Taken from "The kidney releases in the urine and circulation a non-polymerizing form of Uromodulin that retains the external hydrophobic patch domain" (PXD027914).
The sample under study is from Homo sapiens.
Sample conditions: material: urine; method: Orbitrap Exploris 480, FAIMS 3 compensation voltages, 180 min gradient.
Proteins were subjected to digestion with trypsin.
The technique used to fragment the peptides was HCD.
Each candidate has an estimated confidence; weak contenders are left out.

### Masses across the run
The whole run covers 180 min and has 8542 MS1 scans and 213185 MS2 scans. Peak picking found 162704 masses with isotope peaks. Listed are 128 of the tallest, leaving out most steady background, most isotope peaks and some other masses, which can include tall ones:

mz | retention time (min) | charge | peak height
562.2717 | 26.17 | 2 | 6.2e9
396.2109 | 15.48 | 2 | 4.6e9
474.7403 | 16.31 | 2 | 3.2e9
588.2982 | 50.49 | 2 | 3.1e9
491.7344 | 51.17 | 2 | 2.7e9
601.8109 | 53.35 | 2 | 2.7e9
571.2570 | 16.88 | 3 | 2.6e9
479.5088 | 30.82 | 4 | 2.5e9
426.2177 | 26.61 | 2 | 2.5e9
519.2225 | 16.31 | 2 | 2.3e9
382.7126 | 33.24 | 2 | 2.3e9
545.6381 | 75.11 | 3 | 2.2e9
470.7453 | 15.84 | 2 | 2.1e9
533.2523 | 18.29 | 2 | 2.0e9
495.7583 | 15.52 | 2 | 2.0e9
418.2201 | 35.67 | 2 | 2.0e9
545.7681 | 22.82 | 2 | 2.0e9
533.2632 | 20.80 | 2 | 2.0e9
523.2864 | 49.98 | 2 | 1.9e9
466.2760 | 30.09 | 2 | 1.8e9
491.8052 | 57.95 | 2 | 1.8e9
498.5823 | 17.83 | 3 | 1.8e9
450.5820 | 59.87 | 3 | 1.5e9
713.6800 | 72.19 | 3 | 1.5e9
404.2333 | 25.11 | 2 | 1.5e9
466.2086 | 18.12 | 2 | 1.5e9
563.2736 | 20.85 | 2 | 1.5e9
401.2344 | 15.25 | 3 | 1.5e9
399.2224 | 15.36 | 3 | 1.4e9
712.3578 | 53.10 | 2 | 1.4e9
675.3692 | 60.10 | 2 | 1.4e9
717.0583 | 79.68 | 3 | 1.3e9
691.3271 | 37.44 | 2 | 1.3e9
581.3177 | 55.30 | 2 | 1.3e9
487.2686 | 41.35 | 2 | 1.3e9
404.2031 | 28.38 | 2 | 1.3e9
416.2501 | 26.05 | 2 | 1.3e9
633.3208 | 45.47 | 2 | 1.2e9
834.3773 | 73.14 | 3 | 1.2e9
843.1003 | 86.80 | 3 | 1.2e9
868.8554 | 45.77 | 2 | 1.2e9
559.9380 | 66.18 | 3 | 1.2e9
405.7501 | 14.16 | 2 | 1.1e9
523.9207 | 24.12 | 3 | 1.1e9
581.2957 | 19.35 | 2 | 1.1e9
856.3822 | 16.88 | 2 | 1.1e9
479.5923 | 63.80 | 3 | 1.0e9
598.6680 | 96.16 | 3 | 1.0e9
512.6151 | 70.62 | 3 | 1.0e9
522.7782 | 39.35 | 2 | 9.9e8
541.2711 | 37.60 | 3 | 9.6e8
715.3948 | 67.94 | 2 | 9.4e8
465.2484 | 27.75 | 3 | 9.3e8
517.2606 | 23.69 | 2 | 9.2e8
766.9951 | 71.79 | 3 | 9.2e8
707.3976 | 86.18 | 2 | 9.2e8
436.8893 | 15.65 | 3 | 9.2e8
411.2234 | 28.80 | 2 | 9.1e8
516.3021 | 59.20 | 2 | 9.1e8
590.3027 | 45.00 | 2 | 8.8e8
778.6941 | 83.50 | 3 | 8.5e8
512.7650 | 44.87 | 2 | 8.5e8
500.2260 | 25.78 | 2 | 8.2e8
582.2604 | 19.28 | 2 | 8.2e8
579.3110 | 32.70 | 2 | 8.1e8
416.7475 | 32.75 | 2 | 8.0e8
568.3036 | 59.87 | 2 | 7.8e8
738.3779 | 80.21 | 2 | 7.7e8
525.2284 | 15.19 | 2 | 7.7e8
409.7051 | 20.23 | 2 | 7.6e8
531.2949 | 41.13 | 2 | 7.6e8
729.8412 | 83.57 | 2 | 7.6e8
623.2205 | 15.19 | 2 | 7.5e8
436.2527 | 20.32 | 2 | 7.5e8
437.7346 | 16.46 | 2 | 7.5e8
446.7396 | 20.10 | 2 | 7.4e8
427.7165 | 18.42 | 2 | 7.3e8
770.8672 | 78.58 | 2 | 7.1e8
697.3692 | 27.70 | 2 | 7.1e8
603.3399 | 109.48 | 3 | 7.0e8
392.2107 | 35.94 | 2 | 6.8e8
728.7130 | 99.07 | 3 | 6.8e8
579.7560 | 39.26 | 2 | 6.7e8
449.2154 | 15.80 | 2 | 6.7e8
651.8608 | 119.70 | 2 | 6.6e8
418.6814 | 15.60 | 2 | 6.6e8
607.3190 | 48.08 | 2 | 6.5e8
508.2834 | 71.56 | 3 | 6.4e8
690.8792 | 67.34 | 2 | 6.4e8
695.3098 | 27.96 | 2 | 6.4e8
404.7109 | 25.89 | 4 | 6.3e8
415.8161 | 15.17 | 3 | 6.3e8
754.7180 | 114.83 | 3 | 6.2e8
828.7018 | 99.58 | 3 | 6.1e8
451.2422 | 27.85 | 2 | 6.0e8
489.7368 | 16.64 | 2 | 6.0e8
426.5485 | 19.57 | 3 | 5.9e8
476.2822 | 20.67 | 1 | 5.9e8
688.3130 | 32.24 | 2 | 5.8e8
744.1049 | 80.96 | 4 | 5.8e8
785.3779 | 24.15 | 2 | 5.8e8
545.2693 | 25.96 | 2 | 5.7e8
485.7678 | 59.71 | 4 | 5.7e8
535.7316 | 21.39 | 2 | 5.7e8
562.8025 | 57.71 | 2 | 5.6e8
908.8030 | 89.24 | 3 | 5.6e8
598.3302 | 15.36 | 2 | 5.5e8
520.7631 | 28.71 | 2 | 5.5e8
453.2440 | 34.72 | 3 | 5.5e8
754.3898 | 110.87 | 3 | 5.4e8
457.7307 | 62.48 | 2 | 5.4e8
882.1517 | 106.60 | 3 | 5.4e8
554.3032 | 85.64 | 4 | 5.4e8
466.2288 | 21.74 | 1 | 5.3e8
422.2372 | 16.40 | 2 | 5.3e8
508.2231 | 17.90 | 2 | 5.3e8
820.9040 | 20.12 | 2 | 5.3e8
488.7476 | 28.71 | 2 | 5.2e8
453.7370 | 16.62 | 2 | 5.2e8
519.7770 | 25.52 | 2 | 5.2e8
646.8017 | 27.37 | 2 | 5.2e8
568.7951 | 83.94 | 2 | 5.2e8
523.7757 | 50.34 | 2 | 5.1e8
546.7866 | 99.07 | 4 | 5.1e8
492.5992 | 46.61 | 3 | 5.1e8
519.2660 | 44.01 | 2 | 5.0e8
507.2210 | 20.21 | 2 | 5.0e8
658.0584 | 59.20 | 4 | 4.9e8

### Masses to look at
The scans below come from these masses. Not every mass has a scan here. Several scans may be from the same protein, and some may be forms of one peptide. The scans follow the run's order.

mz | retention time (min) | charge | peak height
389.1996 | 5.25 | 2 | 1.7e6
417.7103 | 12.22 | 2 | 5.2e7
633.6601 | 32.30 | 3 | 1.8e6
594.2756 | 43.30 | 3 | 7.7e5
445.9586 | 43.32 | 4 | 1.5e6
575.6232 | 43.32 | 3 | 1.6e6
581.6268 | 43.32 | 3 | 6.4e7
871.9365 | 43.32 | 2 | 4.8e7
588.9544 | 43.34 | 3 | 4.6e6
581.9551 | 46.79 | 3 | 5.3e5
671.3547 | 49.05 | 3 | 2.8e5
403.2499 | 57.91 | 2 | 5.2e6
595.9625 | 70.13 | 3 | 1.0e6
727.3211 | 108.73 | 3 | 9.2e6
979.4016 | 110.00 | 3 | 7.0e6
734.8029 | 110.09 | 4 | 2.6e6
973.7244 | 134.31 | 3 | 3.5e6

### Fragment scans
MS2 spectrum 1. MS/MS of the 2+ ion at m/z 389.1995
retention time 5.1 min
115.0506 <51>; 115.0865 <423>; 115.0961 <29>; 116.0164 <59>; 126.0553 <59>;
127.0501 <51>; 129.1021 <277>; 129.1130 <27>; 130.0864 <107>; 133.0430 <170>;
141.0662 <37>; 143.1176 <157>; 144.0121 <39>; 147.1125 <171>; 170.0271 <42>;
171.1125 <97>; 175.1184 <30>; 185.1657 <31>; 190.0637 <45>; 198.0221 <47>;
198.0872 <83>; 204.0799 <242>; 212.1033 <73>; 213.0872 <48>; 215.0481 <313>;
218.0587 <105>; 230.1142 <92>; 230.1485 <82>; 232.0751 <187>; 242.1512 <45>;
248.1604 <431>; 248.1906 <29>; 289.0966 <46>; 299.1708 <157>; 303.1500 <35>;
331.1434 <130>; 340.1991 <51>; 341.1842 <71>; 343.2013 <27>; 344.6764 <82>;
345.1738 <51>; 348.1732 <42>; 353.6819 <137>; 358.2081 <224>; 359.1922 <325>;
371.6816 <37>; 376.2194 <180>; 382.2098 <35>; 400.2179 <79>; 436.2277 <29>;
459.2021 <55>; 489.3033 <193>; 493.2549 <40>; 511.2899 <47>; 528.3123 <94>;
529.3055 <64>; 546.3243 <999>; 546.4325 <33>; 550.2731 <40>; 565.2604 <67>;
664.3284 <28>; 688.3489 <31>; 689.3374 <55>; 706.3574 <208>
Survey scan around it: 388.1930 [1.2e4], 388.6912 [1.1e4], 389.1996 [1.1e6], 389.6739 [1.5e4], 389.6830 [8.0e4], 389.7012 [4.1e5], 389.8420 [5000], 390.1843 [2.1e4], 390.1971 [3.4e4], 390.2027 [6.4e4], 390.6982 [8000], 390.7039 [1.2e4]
Likeliest peptide: AC(+57.02)GLQTK
Estimated probability: 99%
Not ruled out: none
Explained peaks:
- y1-H2O+, 129.1021
- y1-NH3+, 130.0864
- immonium C(cam), 133.0430
- internal GL-CO, 143.1176
- y1+, 147.1125
- internal GL, 171.1125
- internal C(+57.02)G-CO, 190.0637
- a2+, 204.0799
- internal QT-H2O, 212.1033
- internal C(+57.02)G, 218.0587
- internal QT, 230.1142
- y2-H2O+, 230.1485
- b2+, 232.0751
- internal LQ, 242.1512
- y2+, 248.1604
- b3+, 289.0966
- internal GLQ, 299.1708
- internal C(+57.02)GL, 331.1434
- y6-H2O++, 344.6764
- y6++, 353.6819
- y3-H2O+, 358.2081
- y3-NH3+, 359.1922
- y3+, 376.2194
- internal GLQT, 400.2179
- internal C(+57.02)GLQ, 459.2021
- y4+, 489.3033
- y5-H2O+, 528.3123
- y5+, 546.3243
- y6-H2O+, 688.3489
- y6+, 706.3574

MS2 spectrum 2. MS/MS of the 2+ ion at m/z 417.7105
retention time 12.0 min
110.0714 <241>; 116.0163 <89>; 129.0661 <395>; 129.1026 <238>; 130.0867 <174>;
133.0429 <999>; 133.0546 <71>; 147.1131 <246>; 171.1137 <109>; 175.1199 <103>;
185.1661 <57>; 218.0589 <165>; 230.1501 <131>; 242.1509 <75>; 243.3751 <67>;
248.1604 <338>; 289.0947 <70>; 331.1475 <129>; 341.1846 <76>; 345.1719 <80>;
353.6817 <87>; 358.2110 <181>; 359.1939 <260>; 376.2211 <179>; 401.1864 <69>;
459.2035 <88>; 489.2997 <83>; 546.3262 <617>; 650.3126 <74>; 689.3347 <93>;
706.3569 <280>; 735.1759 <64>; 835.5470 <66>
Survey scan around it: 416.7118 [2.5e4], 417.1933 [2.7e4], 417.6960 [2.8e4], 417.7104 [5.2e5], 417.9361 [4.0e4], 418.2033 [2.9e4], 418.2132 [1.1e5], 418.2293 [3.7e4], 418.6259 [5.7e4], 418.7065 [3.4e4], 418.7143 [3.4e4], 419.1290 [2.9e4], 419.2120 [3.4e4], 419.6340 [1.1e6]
Against scan 1, the neutral mass is about 57.02 Da heavier. The peaks in common include that scan's y1+, y2+, y3+, y4+, y5+, y6+ and y6++. Shifted by that mass: scan 1's b2+ to 289.0947 (b3+ here).
Likeliest peptide: GAC(+57.02)GLQTK
Estimated probability: 99%
Not ruled out: none
Explained peaks:
- b2+, 129.0661
- y1-H2O+, 129.1026
- y1-NH3+, 130.0867
- immonium C(cam), 133.0429
- y1+, 147.1131
- internal GL, 171.1137
- internal C(+57.02)G, 218.0589
- y2-H2O+, 230.1501
- internal LQ, 242.1509
- y2+, 248.1604
- b3+, 289.0947
- y6-NH3++, 345.1719
- y6++, 353.6817
- y3-H2O+, 358.2110
- y3-NH3+, 359.1939
- y3+, 376.2211
- b5+, 459.2035
- y4+, 489.2997
- y5+, 546.3262
- y6-NH3+, 689.3347
- y6+, 706.3569

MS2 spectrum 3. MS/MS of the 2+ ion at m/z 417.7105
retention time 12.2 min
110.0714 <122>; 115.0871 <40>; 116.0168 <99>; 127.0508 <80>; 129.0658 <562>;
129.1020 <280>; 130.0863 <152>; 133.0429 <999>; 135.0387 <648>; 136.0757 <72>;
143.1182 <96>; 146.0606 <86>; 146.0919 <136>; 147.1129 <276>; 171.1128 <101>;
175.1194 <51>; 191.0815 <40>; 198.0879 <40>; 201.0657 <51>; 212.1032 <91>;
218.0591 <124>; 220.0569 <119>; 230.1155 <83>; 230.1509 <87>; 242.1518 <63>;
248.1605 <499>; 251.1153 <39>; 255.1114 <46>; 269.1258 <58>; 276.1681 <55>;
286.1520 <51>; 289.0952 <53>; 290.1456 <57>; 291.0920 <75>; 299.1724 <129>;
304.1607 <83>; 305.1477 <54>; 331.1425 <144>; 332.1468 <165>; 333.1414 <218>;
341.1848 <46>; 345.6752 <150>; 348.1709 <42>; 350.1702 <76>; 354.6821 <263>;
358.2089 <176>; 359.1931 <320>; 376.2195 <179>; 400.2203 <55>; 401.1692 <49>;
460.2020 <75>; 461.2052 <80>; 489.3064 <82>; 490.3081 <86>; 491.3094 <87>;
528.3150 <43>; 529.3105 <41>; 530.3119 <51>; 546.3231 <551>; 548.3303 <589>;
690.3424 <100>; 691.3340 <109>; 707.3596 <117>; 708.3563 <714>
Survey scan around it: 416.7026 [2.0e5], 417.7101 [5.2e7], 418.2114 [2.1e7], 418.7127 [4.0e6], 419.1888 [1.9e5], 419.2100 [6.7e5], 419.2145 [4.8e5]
Same precursor as scan 2 and at about the same time. The peaks in common include scan 2's b2+, b3+, y1+, y2+, y3+, y4+ and y5+.
Likeliest peptide: GAC(+57.02)GLQTK
Estimated probability: 99%
Not ruled out: none
Explained peaks:
- b2+, 129.0658
- y1-H2O+, 129.1020
- y1-NH3+, 130.0863
- immonium C(cam), 133.0429
- y1+, 147.1129
- y2-H2O+, 230.1509
- y2+, 248.1605
- b3+, 289.0952
- internal GLQ, 299.1724
- internal C(+57.02)GL, 331.1425
- y3-H2O+, 358.2089
- y3-NH3+, 359.1931
- y3+, 376.2195
- internal GLQT, 400.2203
- y4+, 489.3064
- y5-H2O+, 528.3150
- y5+, 546.3231

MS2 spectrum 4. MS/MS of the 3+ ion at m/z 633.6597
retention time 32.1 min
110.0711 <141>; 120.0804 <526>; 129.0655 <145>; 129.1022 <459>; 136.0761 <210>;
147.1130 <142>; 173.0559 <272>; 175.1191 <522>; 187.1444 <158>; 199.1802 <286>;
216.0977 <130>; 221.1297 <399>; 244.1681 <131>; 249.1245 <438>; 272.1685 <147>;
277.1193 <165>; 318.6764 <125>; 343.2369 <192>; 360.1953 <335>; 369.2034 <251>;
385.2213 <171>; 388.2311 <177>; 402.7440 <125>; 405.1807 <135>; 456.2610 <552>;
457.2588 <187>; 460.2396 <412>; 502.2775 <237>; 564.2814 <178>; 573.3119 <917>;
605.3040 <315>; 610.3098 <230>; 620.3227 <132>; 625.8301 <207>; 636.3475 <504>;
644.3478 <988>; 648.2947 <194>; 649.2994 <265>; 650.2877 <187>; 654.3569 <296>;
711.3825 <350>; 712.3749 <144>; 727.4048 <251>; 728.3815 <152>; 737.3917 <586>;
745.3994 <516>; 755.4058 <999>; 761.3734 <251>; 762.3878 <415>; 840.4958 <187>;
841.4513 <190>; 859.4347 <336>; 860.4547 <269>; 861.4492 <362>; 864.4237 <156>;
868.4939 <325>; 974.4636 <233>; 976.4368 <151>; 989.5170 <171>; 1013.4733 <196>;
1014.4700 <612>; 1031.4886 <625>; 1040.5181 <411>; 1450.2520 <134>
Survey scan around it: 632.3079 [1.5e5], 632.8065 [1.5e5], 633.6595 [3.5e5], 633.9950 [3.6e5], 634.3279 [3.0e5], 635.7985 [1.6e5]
Likeliest peptide: RVEAPTTLGDNTAANNVR
Estimated probability: 99%
Not ruled out: none
Explained peaks:
- b2-NH3++, 120.0804
- internal GD, 173.0559
- y1+, 175.1191
- internal NT, 216.0977
- b6-H2O++, 318.6764
- b7-H2O++, 369.2034
- b3+, 385.2213
- y3+, 388.2311
- b4+, 456.2610
- y4+, 502.2775
- y11-NH3++, 564.2814
- y5+, 573.3119
- b6-H2O+, 636.3475
- y6+, 644.3478
- b6+, 654.3569
- y7-NH3+, 728.3815
- b7-H2O+, 737.3917
- y7+, 745.3994
- b7+, 755.4058
- a8+, 840.4958
- y8+, 859.4347
- b8+, 868.4939
- y9+, 974.4636
- y10-H2O+, 1013.4733
- y10-NH3+, 1014.4700
- y10+, 1031.4886

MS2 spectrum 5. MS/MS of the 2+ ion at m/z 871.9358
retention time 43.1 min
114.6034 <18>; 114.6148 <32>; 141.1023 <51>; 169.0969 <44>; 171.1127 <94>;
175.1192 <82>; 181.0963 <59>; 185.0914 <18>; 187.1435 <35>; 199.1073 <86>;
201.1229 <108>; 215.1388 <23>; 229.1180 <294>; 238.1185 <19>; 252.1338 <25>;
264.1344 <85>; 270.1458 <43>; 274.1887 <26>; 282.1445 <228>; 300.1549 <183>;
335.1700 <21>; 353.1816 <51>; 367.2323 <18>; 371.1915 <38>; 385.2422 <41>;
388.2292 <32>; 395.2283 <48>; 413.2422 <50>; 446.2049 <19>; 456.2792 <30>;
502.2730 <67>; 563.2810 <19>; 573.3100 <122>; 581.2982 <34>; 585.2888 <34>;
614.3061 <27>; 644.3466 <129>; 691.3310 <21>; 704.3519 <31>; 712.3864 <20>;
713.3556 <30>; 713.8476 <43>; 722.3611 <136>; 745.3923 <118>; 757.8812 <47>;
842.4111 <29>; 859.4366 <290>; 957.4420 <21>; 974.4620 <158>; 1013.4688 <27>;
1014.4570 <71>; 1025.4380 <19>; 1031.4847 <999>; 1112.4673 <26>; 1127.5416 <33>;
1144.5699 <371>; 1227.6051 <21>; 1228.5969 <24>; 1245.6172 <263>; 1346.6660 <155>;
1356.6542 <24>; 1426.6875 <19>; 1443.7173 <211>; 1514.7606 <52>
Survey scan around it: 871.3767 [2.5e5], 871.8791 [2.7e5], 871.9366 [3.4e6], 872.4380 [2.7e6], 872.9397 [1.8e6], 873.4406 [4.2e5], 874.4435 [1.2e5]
Relative to scan 4, the neutral mass is about 156.10 Da lighter. Shared peaks include scan 4's y3+, y4+, y5+, y6+, y7+, y8+, y9+ and y10+. Shifted by that mass: scan 4's b3+ to 229.1180 (b2+ here), b4+ to 300.1549 (b3+ here), b8+ to 712.3864 (b7+ here).
Likeliest peptide: VEAPTTLGDNTAANNVR
Estimated probability: 99%
Not ruled out: none
Explained peaks:
- internal AP-CO, 141.1023
- internal AP, 169.0969
- internal LG, 171.1127
- y1+, 175.1192
- internal PT-H2O, 181.0963
- internal TL-CO, 187.1435
- internal PT, 199.1073
- a2+, 201.1229
- internal TL, 215.1388
- b2+, 229.1180
- internal APT-H2O, 252.1338
- internal APT, 270.1458
- y2+, 274.1887
- b3-H2O+, 282.1445
- b3+, 300.1549
- internal APTT, 371.1915
- y3+, 388.2292
- internal PTTL, 413.2422
- y4+, 502.2730
- y5+, 573.3100
- b6-H2O+, 581.2982
- internal PTTLGD, 585.2888
- y12-H2O++, 614.3061
- y6+, 644.3466
- b7+, 712.3864
- y14-H2O++, 713.3556
- y14-NH3++, 713.8476
- y14++, 722.3611
- y7+, 745.3923
- y15++, 757.8812
- y8-NH3+, 842.4111
- y8+, 859.4366
- y9-NH3+, 957.4420
- y9+, 974.4620
- y10-H2O+, 1013.4688
- y10-NH3+, 1014.4570
- y10+, 1031.4847
- y11-NH3+, 1127.5416
- y11+, 1144.5699
- y12-H2O+, 1227.6051
- y12-NH3+, 1228.5969
- y12+, 1245.6172
- y13+, 1346.6660
- y14-NH3+, 1426.6875
- y14+, 1443.7173
- y15+, 1514.7606

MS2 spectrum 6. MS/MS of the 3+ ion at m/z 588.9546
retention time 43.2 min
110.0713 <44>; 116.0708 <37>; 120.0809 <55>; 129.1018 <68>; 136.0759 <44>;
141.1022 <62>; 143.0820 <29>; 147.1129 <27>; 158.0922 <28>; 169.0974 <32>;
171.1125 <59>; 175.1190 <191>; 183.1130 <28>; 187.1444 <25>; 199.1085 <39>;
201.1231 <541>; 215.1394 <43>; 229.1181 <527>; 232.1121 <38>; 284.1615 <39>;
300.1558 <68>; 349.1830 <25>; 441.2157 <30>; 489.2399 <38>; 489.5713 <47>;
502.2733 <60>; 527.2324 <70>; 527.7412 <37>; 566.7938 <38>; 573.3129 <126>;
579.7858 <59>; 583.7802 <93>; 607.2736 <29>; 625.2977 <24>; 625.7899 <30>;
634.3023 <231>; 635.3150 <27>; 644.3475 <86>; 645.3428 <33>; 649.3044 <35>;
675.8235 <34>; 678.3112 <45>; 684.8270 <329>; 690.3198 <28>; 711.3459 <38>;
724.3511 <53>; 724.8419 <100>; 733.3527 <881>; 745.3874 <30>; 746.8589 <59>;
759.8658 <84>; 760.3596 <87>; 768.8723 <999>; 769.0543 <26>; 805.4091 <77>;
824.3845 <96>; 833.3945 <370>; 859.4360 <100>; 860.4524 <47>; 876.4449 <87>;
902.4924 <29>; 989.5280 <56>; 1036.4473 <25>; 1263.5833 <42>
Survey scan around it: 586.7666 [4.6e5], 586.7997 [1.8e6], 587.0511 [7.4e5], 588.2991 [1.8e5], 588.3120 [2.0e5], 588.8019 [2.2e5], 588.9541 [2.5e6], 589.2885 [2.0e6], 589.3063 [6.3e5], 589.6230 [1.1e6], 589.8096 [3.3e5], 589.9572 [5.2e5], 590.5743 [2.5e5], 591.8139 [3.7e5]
Relative to scan 5, the neutral mass is about 21.98 Da heavier. Recurring here: scan 5's b2+, b3+, y1+, y4+, y5+, y6+ and y8+. Moved by the same mass, divided by the ion's charge: scan 5's y14++ to 733.3527, y15++ to 768.8723.
Likeliest peptide: VEAPTTLGDNTAANNVR and a sodium ion in place of a proton (+21.982 Da), position not fixed by the fragments
Estimated probability: 90%
Not ruled out: none
Explained peaks:
- internal AP-CO, 141.1022
- internal AA, 143.0820
- y1-NH3+, 158.0922
- internal AP, 169.0974
- internal LG, 171.1125
- y1+, 175.1190
- internal TL-CO, 187.1444
- internal PT, 199.1085
- a2+, 201.1231
- internal TL, 215.1394
- b2+, 229.1181
- b3+, 300.1558
- y14+++, 489.2399
- y14+++ 13C, 489.5713
- y4+, 502.2733
- y10++, 527.2324
- y5+, 573.3129
- y11++, 583.7802
- internal PTTLGD(+21.98), 607.2736
- y12-H2O++, 625.2977
- y12-NH3++, 625.7899
- y12++, 634.3023
- y6+, 644.3475
- y13-H2O++, 675.8235
- y13++, 684.8270
- y14-H2O++, 724.3511
- y14-NH3++, 724.8419
- y14++, 733.3527
- y15-H2O++, 759.8658
- y15-NH3++, 760.3596
- y15++, 768.8723
- y16-H2O++, 824.3845
- y16++, 833.3945
- y8+, 859.4360
- y10-NH3+, 1036.4473
- b13+, 1263.5833

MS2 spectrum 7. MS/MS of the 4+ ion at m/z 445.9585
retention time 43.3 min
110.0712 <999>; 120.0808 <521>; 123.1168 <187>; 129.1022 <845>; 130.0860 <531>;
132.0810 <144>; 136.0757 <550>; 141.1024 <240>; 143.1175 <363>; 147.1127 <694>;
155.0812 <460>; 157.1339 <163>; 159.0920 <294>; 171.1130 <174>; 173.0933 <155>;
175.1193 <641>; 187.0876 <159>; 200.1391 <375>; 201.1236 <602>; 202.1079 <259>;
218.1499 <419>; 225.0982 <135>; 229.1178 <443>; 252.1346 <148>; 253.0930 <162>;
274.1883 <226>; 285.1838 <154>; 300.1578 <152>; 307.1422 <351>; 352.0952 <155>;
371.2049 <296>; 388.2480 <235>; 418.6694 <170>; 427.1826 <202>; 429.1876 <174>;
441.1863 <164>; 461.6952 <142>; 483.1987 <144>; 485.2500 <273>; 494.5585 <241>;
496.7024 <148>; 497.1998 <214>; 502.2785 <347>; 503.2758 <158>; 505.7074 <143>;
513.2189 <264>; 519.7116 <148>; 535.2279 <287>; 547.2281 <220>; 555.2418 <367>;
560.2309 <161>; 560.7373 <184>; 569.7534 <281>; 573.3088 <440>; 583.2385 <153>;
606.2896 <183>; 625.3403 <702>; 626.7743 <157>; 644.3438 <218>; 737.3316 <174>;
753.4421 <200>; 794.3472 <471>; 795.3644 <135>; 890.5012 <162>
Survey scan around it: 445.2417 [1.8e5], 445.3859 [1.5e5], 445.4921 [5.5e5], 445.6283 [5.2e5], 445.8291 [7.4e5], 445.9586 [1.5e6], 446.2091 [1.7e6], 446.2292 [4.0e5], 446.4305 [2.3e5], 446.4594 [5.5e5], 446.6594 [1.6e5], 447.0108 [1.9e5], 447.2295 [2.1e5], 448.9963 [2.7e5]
Against scan 5, this peptide measures about 37.95 Da heavier. Recurring here: that scan's b2+, b3+, y1+, y2+, y4+, y5+ and y6+.
Likeliest peptide: VEAPTTLGDNTAANNVR, carrying a calcium ion in place of two protons (+37.947 Da) at an undetermined site
Estimated probability: 90%
Not ruled out: none
Explained peaks:
- y1+, 175.1193
- a2+, 201.1236
- b2+, 229.1178
- y2+, 274.1883
- b3+, 300.1578
- y3-NH3+, 371.2049
- y4-NH3+, 485.2500
- y4+, 502.2785
- y10++, 535.2279
- y5+, 573.3088
- y11-NH3++, 583.2385
- y6+, 644.3438

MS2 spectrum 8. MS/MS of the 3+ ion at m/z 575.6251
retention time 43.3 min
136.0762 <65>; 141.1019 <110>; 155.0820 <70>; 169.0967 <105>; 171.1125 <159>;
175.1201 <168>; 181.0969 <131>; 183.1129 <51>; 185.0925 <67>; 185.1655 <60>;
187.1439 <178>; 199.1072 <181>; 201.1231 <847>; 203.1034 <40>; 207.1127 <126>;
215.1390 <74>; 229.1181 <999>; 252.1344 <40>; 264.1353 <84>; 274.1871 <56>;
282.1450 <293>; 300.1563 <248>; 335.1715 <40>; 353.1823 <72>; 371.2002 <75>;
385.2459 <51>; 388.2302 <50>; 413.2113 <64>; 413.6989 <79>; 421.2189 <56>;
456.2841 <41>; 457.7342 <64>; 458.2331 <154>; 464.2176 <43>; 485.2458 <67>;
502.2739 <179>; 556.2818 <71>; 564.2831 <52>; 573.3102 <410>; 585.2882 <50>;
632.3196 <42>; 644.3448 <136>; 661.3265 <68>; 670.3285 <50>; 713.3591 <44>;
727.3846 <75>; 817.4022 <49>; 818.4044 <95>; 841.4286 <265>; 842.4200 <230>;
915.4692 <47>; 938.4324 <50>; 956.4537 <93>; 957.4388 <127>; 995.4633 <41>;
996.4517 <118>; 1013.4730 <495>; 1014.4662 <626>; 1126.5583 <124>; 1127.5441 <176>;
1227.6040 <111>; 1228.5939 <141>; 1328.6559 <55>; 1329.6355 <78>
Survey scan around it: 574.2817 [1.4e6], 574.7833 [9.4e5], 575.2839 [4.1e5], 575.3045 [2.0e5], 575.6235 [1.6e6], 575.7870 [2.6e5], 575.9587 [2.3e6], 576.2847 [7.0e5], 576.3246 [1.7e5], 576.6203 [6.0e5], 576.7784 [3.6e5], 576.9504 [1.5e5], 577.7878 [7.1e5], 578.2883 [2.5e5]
Relative to scan 5, the neutral mass is about 18.00 Da lighter. The peaks in common include scan 5's b2+, b3+, y1+, y2+, y3+, y4+, y5+ and y6+. Shifted by that mass: that scan's y7+ to 727.3846, y8+ to 841.4286, y9+ to 956.4537, y10+ to 1013.4730, y11+ to 1126.5583.
Likeliest peptide: VEAPTTLGDNT(-18.01)AANNVR
Estimated probability: 90%
Not ruled out: none
Explained peaks:
- internal AP-CO, 141.1019
- internal T(-18.01)A, 155.0820
- internal AP, 169.0967
- internal LG, 171.1125
- y1+, 175.1201
- internal PT-H2O, 181.0969
- internal TT-H2O, 185.0925
- internal TL-CO, 187.1439
- internal PT, 199.1072
- a2+, 201.1231
- internal TT, 203.1034
- internal TL, 215.1390
- b2+, 229.1181
- y2+, 274.1871
- b3-H2O+, 282.1450
- b3+, 300.1563
- y3-NH3+, 371.2002
- y3+, 388.2302
- y8++, 421.2189
- y4-NH3+, 485.2458
- y4+, 502.2739
- y5-NH3+, 556.2818
- y5+, 573.3102
- internal PTTLGD, 585.2882
- y6+, 644.3448
- y14++, 713.3591
- y7+, 727.3846
- y8+, 841.4286
- y9+, 956.4537
- y10-H2O+, 995.4633
- y10-NH3+, 996.4517
- y10+, 1013.4730
- y11+, 1126.5583
- y12+, 1227.6040
- y13+, 1328.6559

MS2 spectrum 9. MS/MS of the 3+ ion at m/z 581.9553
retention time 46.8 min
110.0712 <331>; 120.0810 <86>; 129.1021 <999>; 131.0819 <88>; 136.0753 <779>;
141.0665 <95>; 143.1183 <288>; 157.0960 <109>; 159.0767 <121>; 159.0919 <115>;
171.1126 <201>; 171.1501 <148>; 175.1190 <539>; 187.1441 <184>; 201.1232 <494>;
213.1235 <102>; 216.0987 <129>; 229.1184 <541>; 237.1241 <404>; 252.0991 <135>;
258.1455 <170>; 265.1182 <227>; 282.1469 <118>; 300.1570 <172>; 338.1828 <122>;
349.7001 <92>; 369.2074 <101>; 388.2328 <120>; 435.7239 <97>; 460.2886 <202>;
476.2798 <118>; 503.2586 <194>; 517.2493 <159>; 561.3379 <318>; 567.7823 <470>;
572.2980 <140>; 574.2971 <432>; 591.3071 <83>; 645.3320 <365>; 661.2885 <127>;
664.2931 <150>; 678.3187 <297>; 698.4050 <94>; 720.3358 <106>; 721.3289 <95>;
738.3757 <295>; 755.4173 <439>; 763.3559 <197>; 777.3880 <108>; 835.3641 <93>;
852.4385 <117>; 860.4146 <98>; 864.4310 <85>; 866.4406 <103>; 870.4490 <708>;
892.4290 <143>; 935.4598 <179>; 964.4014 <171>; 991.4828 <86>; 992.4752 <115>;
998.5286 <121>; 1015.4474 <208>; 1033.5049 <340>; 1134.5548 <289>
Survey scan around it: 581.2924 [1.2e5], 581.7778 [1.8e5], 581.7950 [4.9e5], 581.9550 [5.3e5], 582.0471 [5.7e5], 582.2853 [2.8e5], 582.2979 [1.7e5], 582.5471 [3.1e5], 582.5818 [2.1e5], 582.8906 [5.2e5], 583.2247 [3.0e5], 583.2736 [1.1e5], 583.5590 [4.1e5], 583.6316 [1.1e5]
Against scan 5, the neutral mass is about 0.99 Da heavier. Shared peaks include that scan's b2+, b3+, y1+ and y3+. Moved by the same mass: that scan's y4+ to 503.2586, y5+ to 574.2971, y6+ to 645.3320, y8+ to 860.4146.
Likeliest peptide: VEAPTTLGDNTAAN(+0.98)NVR
Estimated probability: 95%
Not ruled out: none
Explained peaks:
- y1+, 175.1190
- a2+, 201.1232
- b2+, 229.1184
- b3-H2O+, 282.1469
- b3+, 300.1570
- y3+, 388.2328
- y4+, 503.2586
- y5+, 574.2971
- y6+, 645.3320
- y8+, 860.4146
- y10-NH3+, 1015.4474

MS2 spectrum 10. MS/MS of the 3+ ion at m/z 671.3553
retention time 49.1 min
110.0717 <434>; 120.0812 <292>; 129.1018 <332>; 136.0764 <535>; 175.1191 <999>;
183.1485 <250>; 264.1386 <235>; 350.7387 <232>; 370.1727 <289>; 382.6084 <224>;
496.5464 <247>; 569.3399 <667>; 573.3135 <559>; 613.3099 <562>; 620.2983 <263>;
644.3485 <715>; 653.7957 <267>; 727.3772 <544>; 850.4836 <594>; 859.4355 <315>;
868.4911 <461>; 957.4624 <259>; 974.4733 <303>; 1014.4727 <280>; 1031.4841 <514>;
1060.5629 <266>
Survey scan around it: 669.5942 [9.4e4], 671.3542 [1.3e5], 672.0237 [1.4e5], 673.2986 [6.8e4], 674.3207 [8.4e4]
Relative to scan 4, the neutral mass is about 113.09 Da heavier. The peaks in common include scan 4's y1+, y5+, y6+, y8+, y9+ and y10+. Shifted by that mass: scan 4's b4+ to 569.3399 (b5+ here), b7+ to 868.4911 (b8+ here).
Likeliest peptide: LRVEAPTTLGDNTAANNVR
Estimated probability: 90%
Not ruled out: none
Explained peaks:
- y1+, 175.1191
- b5+, 569.3399
- y5+, 573.3135
- y6+, 644.3485
- y7-H2O+, 727.3772
- b8-H2O+, 850.4836
- y8+, 859.4355
- b8+, 868.4911
- y9+, 974.4733
- y10-NH3+, 1014.4727
- y10+, 1031.4841

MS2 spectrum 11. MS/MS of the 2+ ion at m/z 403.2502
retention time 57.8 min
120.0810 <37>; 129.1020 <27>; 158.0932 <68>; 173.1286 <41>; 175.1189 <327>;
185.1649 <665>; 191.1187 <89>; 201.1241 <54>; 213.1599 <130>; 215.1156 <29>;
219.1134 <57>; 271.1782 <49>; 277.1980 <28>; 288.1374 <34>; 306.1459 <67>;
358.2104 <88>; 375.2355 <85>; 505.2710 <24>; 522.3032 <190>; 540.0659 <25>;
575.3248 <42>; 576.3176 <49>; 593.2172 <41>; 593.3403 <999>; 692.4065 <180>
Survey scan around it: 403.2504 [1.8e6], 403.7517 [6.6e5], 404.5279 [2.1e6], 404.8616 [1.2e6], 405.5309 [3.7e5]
Likeliest peptide: LVAFSLR
Estimated probability: 99%
Not ruled out: none
Explained peaks:
- immonium F, 120.0810
- y1-NH3+, 158.0932
- internal SL-CO, 173.1286
- y1+, 175.1189
- a2+, 185.1649
- internal AF-CO, 191.1187
- internal SL, 201.1241
- b2+, 213.1599
- internal AF, 219.1134
- y2-NH3+, 271.1782
- internal AFS, 306.1459
- y3-NH3+, 358.2104
- y3+, 375.2355
- y4+, 522.3032
- y5-H2O+, 575.3248
- y5-NH3+, 576.3176
- y5+, 593.3403
- y6+, 692.4065

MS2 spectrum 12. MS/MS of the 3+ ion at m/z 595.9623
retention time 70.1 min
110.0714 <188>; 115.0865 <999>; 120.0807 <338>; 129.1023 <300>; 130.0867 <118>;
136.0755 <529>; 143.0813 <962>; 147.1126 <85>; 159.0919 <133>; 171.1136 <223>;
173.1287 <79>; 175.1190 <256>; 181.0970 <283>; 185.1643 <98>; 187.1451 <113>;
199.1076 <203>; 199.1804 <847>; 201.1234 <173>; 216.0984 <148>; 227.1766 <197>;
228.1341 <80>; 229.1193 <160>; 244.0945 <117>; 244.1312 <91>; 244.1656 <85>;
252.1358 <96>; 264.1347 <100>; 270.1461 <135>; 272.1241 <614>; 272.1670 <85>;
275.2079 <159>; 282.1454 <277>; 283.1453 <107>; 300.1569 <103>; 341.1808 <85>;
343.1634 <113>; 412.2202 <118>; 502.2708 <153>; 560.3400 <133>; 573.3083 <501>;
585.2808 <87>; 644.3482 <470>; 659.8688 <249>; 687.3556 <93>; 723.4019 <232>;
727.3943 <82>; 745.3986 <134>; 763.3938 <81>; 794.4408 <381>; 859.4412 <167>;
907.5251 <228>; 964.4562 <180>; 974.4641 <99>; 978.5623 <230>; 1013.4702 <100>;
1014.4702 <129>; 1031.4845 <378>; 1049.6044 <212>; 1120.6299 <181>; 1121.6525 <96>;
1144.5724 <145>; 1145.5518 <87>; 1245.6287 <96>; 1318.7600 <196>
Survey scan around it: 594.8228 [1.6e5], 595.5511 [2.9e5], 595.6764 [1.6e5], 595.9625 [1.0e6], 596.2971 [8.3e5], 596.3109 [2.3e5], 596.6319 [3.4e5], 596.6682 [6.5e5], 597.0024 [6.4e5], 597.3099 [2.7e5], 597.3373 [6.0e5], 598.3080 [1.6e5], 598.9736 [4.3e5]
Against scan 5, the neutral mass is about 43.01 Da heavier. Recurring here: that scan's y5+, y6+, y7+, y8+, y9+, y10+, y11+ and y12+. Moved by the same mass: that scan's b2+ to 272.1241, b3+ to 343.1634.
Likeliest peptide: (+43.01)-VEAPTTLGDNTAANNVR
Estimated probability: 80%
Not ruled out: none
Explained peaks:
- a1+, 115.0865
- b1+, 143.0813
- y1+, 175.1190
- a2+, 244.1312
- internal APT-H2O, 252.1358
- internal APT, 270.1461
- b2+, 272.1241
- internal PTT-H2O, 282.1454
- internal PTT, 300.1569
- b3+, 343.1634
- y4+, 502.2708
- y5+, 573.3083
- y6+, 644.3482
- y7-H2O+, 727.3943
- y7+, 745.3986
- y8+, 859.4412
- y9+, 974.4641
- y10-H2O+, 1013.4702
- y10-NH3+, 1014.4702
- y10+, 1031.4845
- y11+, 1144.5724
- y12+, 1245.6287

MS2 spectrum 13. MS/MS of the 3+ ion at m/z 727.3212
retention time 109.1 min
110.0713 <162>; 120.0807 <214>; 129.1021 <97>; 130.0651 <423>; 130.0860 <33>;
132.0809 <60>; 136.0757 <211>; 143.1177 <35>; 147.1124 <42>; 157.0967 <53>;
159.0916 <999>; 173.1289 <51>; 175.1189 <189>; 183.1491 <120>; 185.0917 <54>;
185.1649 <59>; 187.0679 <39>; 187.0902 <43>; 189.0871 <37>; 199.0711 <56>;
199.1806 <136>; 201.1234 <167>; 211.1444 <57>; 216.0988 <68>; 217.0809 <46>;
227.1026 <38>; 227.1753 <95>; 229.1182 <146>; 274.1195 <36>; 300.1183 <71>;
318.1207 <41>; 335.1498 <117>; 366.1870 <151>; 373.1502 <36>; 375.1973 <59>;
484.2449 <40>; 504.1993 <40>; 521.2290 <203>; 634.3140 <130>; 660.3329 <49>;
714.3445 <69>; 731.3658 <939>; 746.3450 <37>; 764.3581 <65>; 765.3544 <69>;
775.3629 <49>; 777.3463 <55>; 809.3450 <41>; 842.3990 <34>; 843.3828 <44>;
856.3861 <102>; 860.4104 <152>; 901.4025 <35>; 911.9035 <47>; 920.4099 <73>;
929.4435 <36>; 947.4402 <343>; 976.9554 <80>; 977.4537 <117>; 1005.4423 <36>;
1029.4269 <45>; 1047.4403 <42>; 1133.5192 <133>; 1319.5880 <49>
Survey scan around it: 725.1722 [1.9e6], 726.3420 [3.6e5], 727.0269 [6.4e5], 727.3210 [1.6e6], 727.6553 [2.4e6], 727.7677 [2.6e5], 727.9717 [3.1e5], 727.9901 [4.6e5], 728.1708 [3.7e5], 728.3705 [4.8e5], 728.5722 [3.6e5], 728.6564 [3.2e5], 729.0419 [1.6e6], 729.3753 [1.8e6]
Likeliest peptide: VESQSGSWGEWSEPLWC(+57.02)R
Estimated probability: 99%
Not ruled out: none
Explained peaks:
- immonium W, 159.0916
- y1+, 175.1189
- internal PL-CO, 183.1491
- internal ES-CO, 189.0871
- internal ES-H2O, 199.0711
- a2+, 201.1234
- internal PL, 211.1444
- internal SQ, 216.0988
- internal ES, 217.0809
- internal EP, 227.1026
- b2+, 229.1182
- internal SW, 274.1195
- y2-NH3+, 318.1207
- y2+, 335.1498
- y5++, 366.1870
- internal WGE, 373.1502
- y3-NH3+, 504.1993
- y3+, 521.2290
- y4+, 634.3140
- y5-NH3+, 714.3445
- y5+, 731.3658
- y6-H2O+, 842.3990
- y6-NH3+, 843.3828
- y6+, 860.4104
- y7+, 947.4402
- b10-H2O+, 1029.4269
- b10+, 1047.4403
- y8+, 1133.5192
- y10+, 1319.5880

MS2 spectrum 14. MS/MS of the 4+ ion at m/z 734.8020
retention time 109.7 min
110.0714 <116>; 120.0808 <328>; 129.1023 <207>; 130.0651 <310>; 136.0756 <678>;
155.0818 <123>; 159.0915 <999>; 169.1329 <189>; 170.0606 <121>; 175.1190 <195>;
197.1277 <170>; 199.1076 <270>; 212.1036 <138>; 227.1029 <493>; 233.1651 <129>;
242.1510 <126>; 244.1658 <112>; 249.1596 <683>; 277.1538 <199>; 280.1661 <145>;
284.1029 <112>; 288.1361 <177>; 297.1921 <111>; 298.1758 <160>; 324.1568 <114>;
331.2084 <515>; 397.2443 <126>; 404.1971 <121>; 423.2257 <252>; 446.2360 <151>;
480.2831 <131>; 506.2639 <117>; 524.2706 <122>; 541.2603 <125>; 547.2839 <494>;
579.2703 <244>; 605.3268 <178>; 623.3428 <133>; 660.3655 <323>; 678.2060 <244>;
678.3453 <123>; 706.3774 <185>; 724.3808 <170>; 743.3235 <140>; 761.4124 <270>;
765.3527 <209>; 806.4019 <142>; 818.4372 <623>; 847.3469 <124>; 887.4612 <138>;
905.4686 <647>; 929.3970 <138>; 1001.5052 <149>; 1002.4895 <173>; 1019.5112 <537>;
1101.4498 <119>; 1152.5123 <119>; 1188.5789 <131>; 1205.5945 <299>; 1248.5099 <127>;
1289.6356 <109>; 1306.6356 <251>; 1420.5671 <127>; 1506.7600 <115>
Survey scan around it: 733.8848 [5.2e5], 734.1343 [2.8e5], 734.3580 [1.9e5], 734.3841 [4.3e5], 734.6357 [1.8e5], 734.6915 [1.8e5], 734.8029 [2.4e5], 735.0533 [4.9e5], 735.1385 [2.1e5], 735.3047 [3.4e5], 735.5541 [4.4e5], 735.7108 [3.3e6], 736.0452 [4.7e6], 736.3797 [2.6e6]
Likeliest peptide: C(+57.02)SDGEELQGPGLSWGDFGDWSDHC(+57.02)PK
Estimated probability: 90%
Not ruled out: none
Explained peaks:
- immonium H, 110.0714
- immonium F, 120.0808
- y1-H2O+, 129.1023
- immonium W, 159.0915
- y2+, 244.1658
- y3+, 404.1971
- y4+, 541.2603
- b6+, 678.2060
- y6+, 743.3235
- y14++, 847.3469
- y7+, 929.3970
- y9+, 1101.4498
- y10+, 1248.5099
- y12+, 1420.5671

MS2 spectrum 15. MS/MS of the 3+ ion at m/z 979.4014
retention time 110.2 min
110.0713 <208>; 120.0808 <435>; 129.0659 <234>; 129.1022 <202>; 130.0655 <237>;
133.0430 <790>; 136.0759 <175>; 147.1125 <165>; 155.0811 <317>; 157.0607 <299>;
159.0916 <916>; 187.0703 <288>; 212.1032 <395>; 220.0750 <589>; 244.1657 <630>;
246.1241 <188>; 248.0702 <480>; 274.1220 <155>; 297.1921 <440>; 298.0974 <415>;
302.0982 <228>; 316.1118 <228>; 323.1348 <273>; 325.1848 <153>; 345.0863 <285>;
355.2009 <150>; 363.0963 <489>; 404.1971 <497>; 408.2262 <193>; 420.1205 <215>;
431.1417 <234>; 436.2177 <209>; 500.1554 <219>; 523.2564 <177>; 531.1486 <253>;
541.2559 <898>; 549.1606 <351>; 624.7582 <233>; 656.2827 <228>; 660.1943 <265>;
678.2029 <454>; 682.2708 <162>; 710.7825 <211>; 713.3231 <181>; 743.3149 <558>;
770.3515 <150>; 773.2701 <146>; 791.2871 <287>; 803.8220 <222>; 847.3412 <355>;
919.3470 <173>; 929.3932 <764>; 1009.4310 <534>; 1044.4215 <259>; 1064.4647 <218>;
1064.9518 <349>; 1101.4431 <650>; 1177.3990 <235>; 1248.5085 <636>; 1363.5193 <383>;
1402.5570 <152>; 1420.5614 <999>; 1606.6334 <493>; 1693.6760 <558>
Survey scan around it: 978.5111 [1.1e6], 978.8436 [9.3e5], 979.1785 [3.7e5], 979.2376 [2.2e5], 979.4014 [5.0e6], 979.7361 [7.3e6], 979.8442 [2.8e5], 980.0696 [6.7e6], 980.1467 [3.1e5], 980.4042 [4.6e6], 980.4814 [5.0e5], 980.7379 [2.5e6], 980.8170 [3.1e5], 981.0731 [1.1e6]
Same neutral mass as scan 14, at another charge and at about the same time. Shared peaks include scan 14's y3+, y4+, y6+, y7+, y9+, y10+, y12+ and y14++.
Likeliest peptide: C(+57.02)SDGEELQGPGLSWGDFGDWSDHC(+57.02)PK
Estimated probability: 99%
Not ruled out: none
Explained peaks:
- immonium H, 110.0713
- immonium F, 120.0808
- y1-H2O+, 129.1022
- a1+, 133.0430
- y1+, 147.1125
- internal GP, 155.0811
- immonium W, 159.0916
- internal GE, 187.0703
- internal GPG, 212.1032
- a2+, 220.0750
- y2+, 244.1657
- b2+, 248.0702
- internal HC(+57.02), 298.0974
- internal DGE, 302.0982
- internal GEE, 316.1118
- internal GPGL, 325.1848
- b3-H2O+, 345.0863
- b3+, 363.0963
- y3+, 404.1971
- b4+, 420.1205
- internal DGEE, 431.1417
- internal SDHC(+57.02), 500.1554
- b5-H2O+, 531.1486
- y4+, 541.2559
- b5+, 549.1606
- y10++, 624.7582
- y5+, 656.2827
- b6-H2O+, 660.1943
- b6+, 678.2029
- y11++, 682.2708
- y12++, 710.7825
- y6+, 743.3149
- b7-H2O+, 773.2701
- b7+, 791.2871
- y13++, 803.8220
- y14++, 847.3412
- b8+, 919.3470
- y7+, 929.3932
- y18++, 1009.4310
- y8+, 1044.4215
- y19-NH3++, 1064.9518
- y9+, 1101.4431
- y10+, 1248.5085
- y12-H2O+, 1402.5570
- y12+, 1420.5614
- y13+, 1606.6334
- y14+, 1693.6760

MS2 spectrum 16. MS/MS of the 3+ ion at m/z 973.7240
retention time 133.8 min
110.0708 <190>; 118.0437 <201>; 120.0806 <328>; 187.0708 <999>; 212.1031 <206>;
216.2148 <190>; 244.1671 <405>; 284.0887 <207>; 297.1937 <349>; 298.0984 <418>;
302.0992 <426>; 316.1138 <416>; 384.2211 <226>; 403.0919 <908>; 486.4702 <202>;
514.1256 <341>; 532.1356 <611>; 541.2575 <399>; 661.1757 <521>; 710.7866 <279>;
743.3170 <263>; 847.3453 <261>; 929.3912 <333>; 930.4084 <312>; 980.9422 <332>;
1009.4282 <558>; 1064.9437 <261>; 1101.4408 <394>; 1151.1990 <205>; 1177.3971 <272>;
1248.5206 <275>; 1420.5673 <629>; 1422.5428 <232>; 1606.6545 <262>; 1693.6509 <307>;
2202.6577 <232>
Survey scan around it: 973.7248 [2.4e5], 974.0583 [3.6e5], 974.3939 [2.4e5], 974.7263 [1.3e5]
Compared with scan 14, the neutral mass is about 17.03 Da lighter. The peaks in common include scan 14's y2+, y4+, y6+, y7+, y9+, y10+, y12+ and y14++. Moved by the same mass: scan 14's b6+ to 661.1757.
Likeliest peptide: C(+39.99)SDGEELQGPGLSWGDFGDWSDHC(+57.02)PK
Estimated probability: 70%
Not ruled out: none
Explained peaks:
- immonium H, 110.0708
- immonium F, 120.0806
- internal GE, 187.0708
- internal GPG, 212.1031
- y2+, 244.1671
- internal DGE-H2O, 284.0887
- internal HC(+57.02), 298.0984
- internal DGE, 302.0992
- internal GEE, 316.1138
- b4+, 403.0919
- b5-H2O+, 514.1256
- b5+, 532.1356
- y4+, 541.2575
- b6+, 661.1757
- y12++, 710.7866
- y6+, 743.3170
- y14++, 847.3453
- y7+, 929.3912
- y18++, 1009.4282
- y19-NH3++, 1064.9437
- y9+, 1101.4408
- y10+, 1248.5206
- y12+, 1420.5673
- y13+, 1606.6545
- y14+, 1693.6509

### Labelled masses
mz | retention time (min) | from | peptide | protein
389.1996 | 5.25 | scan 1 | AC(+57.02)GLQTK | VMO1
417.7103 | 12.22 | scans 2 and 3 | GAC(+57.02)GLQTK | VMO1
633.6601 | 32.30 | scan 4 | RVEAPTTLGDNTAANNVR | VMO1
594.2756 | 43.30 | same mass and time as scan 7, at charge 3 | VEAPTTLGDNTAANNVR and a calcium ion in place of two protons (+37.947 Da), position not fixed by the fragments | VMO1
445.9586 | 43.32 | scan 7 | VEAPTTLGDNTAANNVR with a calcium ion in place of two protons (+37.947 Da); the site is not settled | VMO1
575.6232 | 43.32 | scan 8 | VEAPTTLGDNT(-18.01)AANNVR | VMO1
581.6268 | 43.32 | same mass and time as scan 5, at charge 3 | VEAPTTLGDNTAANNVR | VMO1
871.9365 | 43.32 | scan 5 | VEAPTTLGDNTAANNVR | VMO1
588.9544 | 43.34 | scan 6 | VEAPTTLGDNTAANNVR, carrying a sodium ion in place of a proton (+21.982 Da) at an undetermined site | VMO1
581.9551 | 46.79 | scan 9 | VEAPTTLGDNTAAN(+0.98)NVR | VMO1
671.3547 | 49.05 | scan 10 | LRVEAPTTLGDNTAANNVR | VMO1
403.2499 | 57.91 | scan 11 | LVAFSLR | VMO1
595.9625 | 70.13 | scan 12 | (+43.01)-VEAPTTLGDNTAANNVR (uncertain) | VMO1, if the peptide is right
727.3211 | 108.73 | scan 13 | VESQSGSWGEWSEPLWC(+57.02)R | VMO1
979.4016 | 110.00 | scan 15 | C(+57.02)SDGEELQGPGLSWGDFGDWSDHC(+57.02)PK | VMO1
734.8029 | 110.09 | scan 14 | C(+57.02)SDGEELQGPGLSWGDFGDWSDHC(+57.02)PK | VMO1
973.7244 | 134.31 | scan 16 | C(+39.99)SDGEELQGPGLSWGDFGDWSDHC(+57.02)PK (uncertain) | VMO1, if the peptide is right

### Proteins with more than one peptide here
- Scans 1, 2, 3, 4, 5, 6, 7, 8, 9, 10, 11, 13, 14 and 15: 8 peptides of Vitelline membrane outer layer protein 1 homolog (VMO1, Q7Z5L0). These scans cover residues 98-115, 120-143 and 146-179 of its 202 residues. Scans 12 and 16 may belong here too.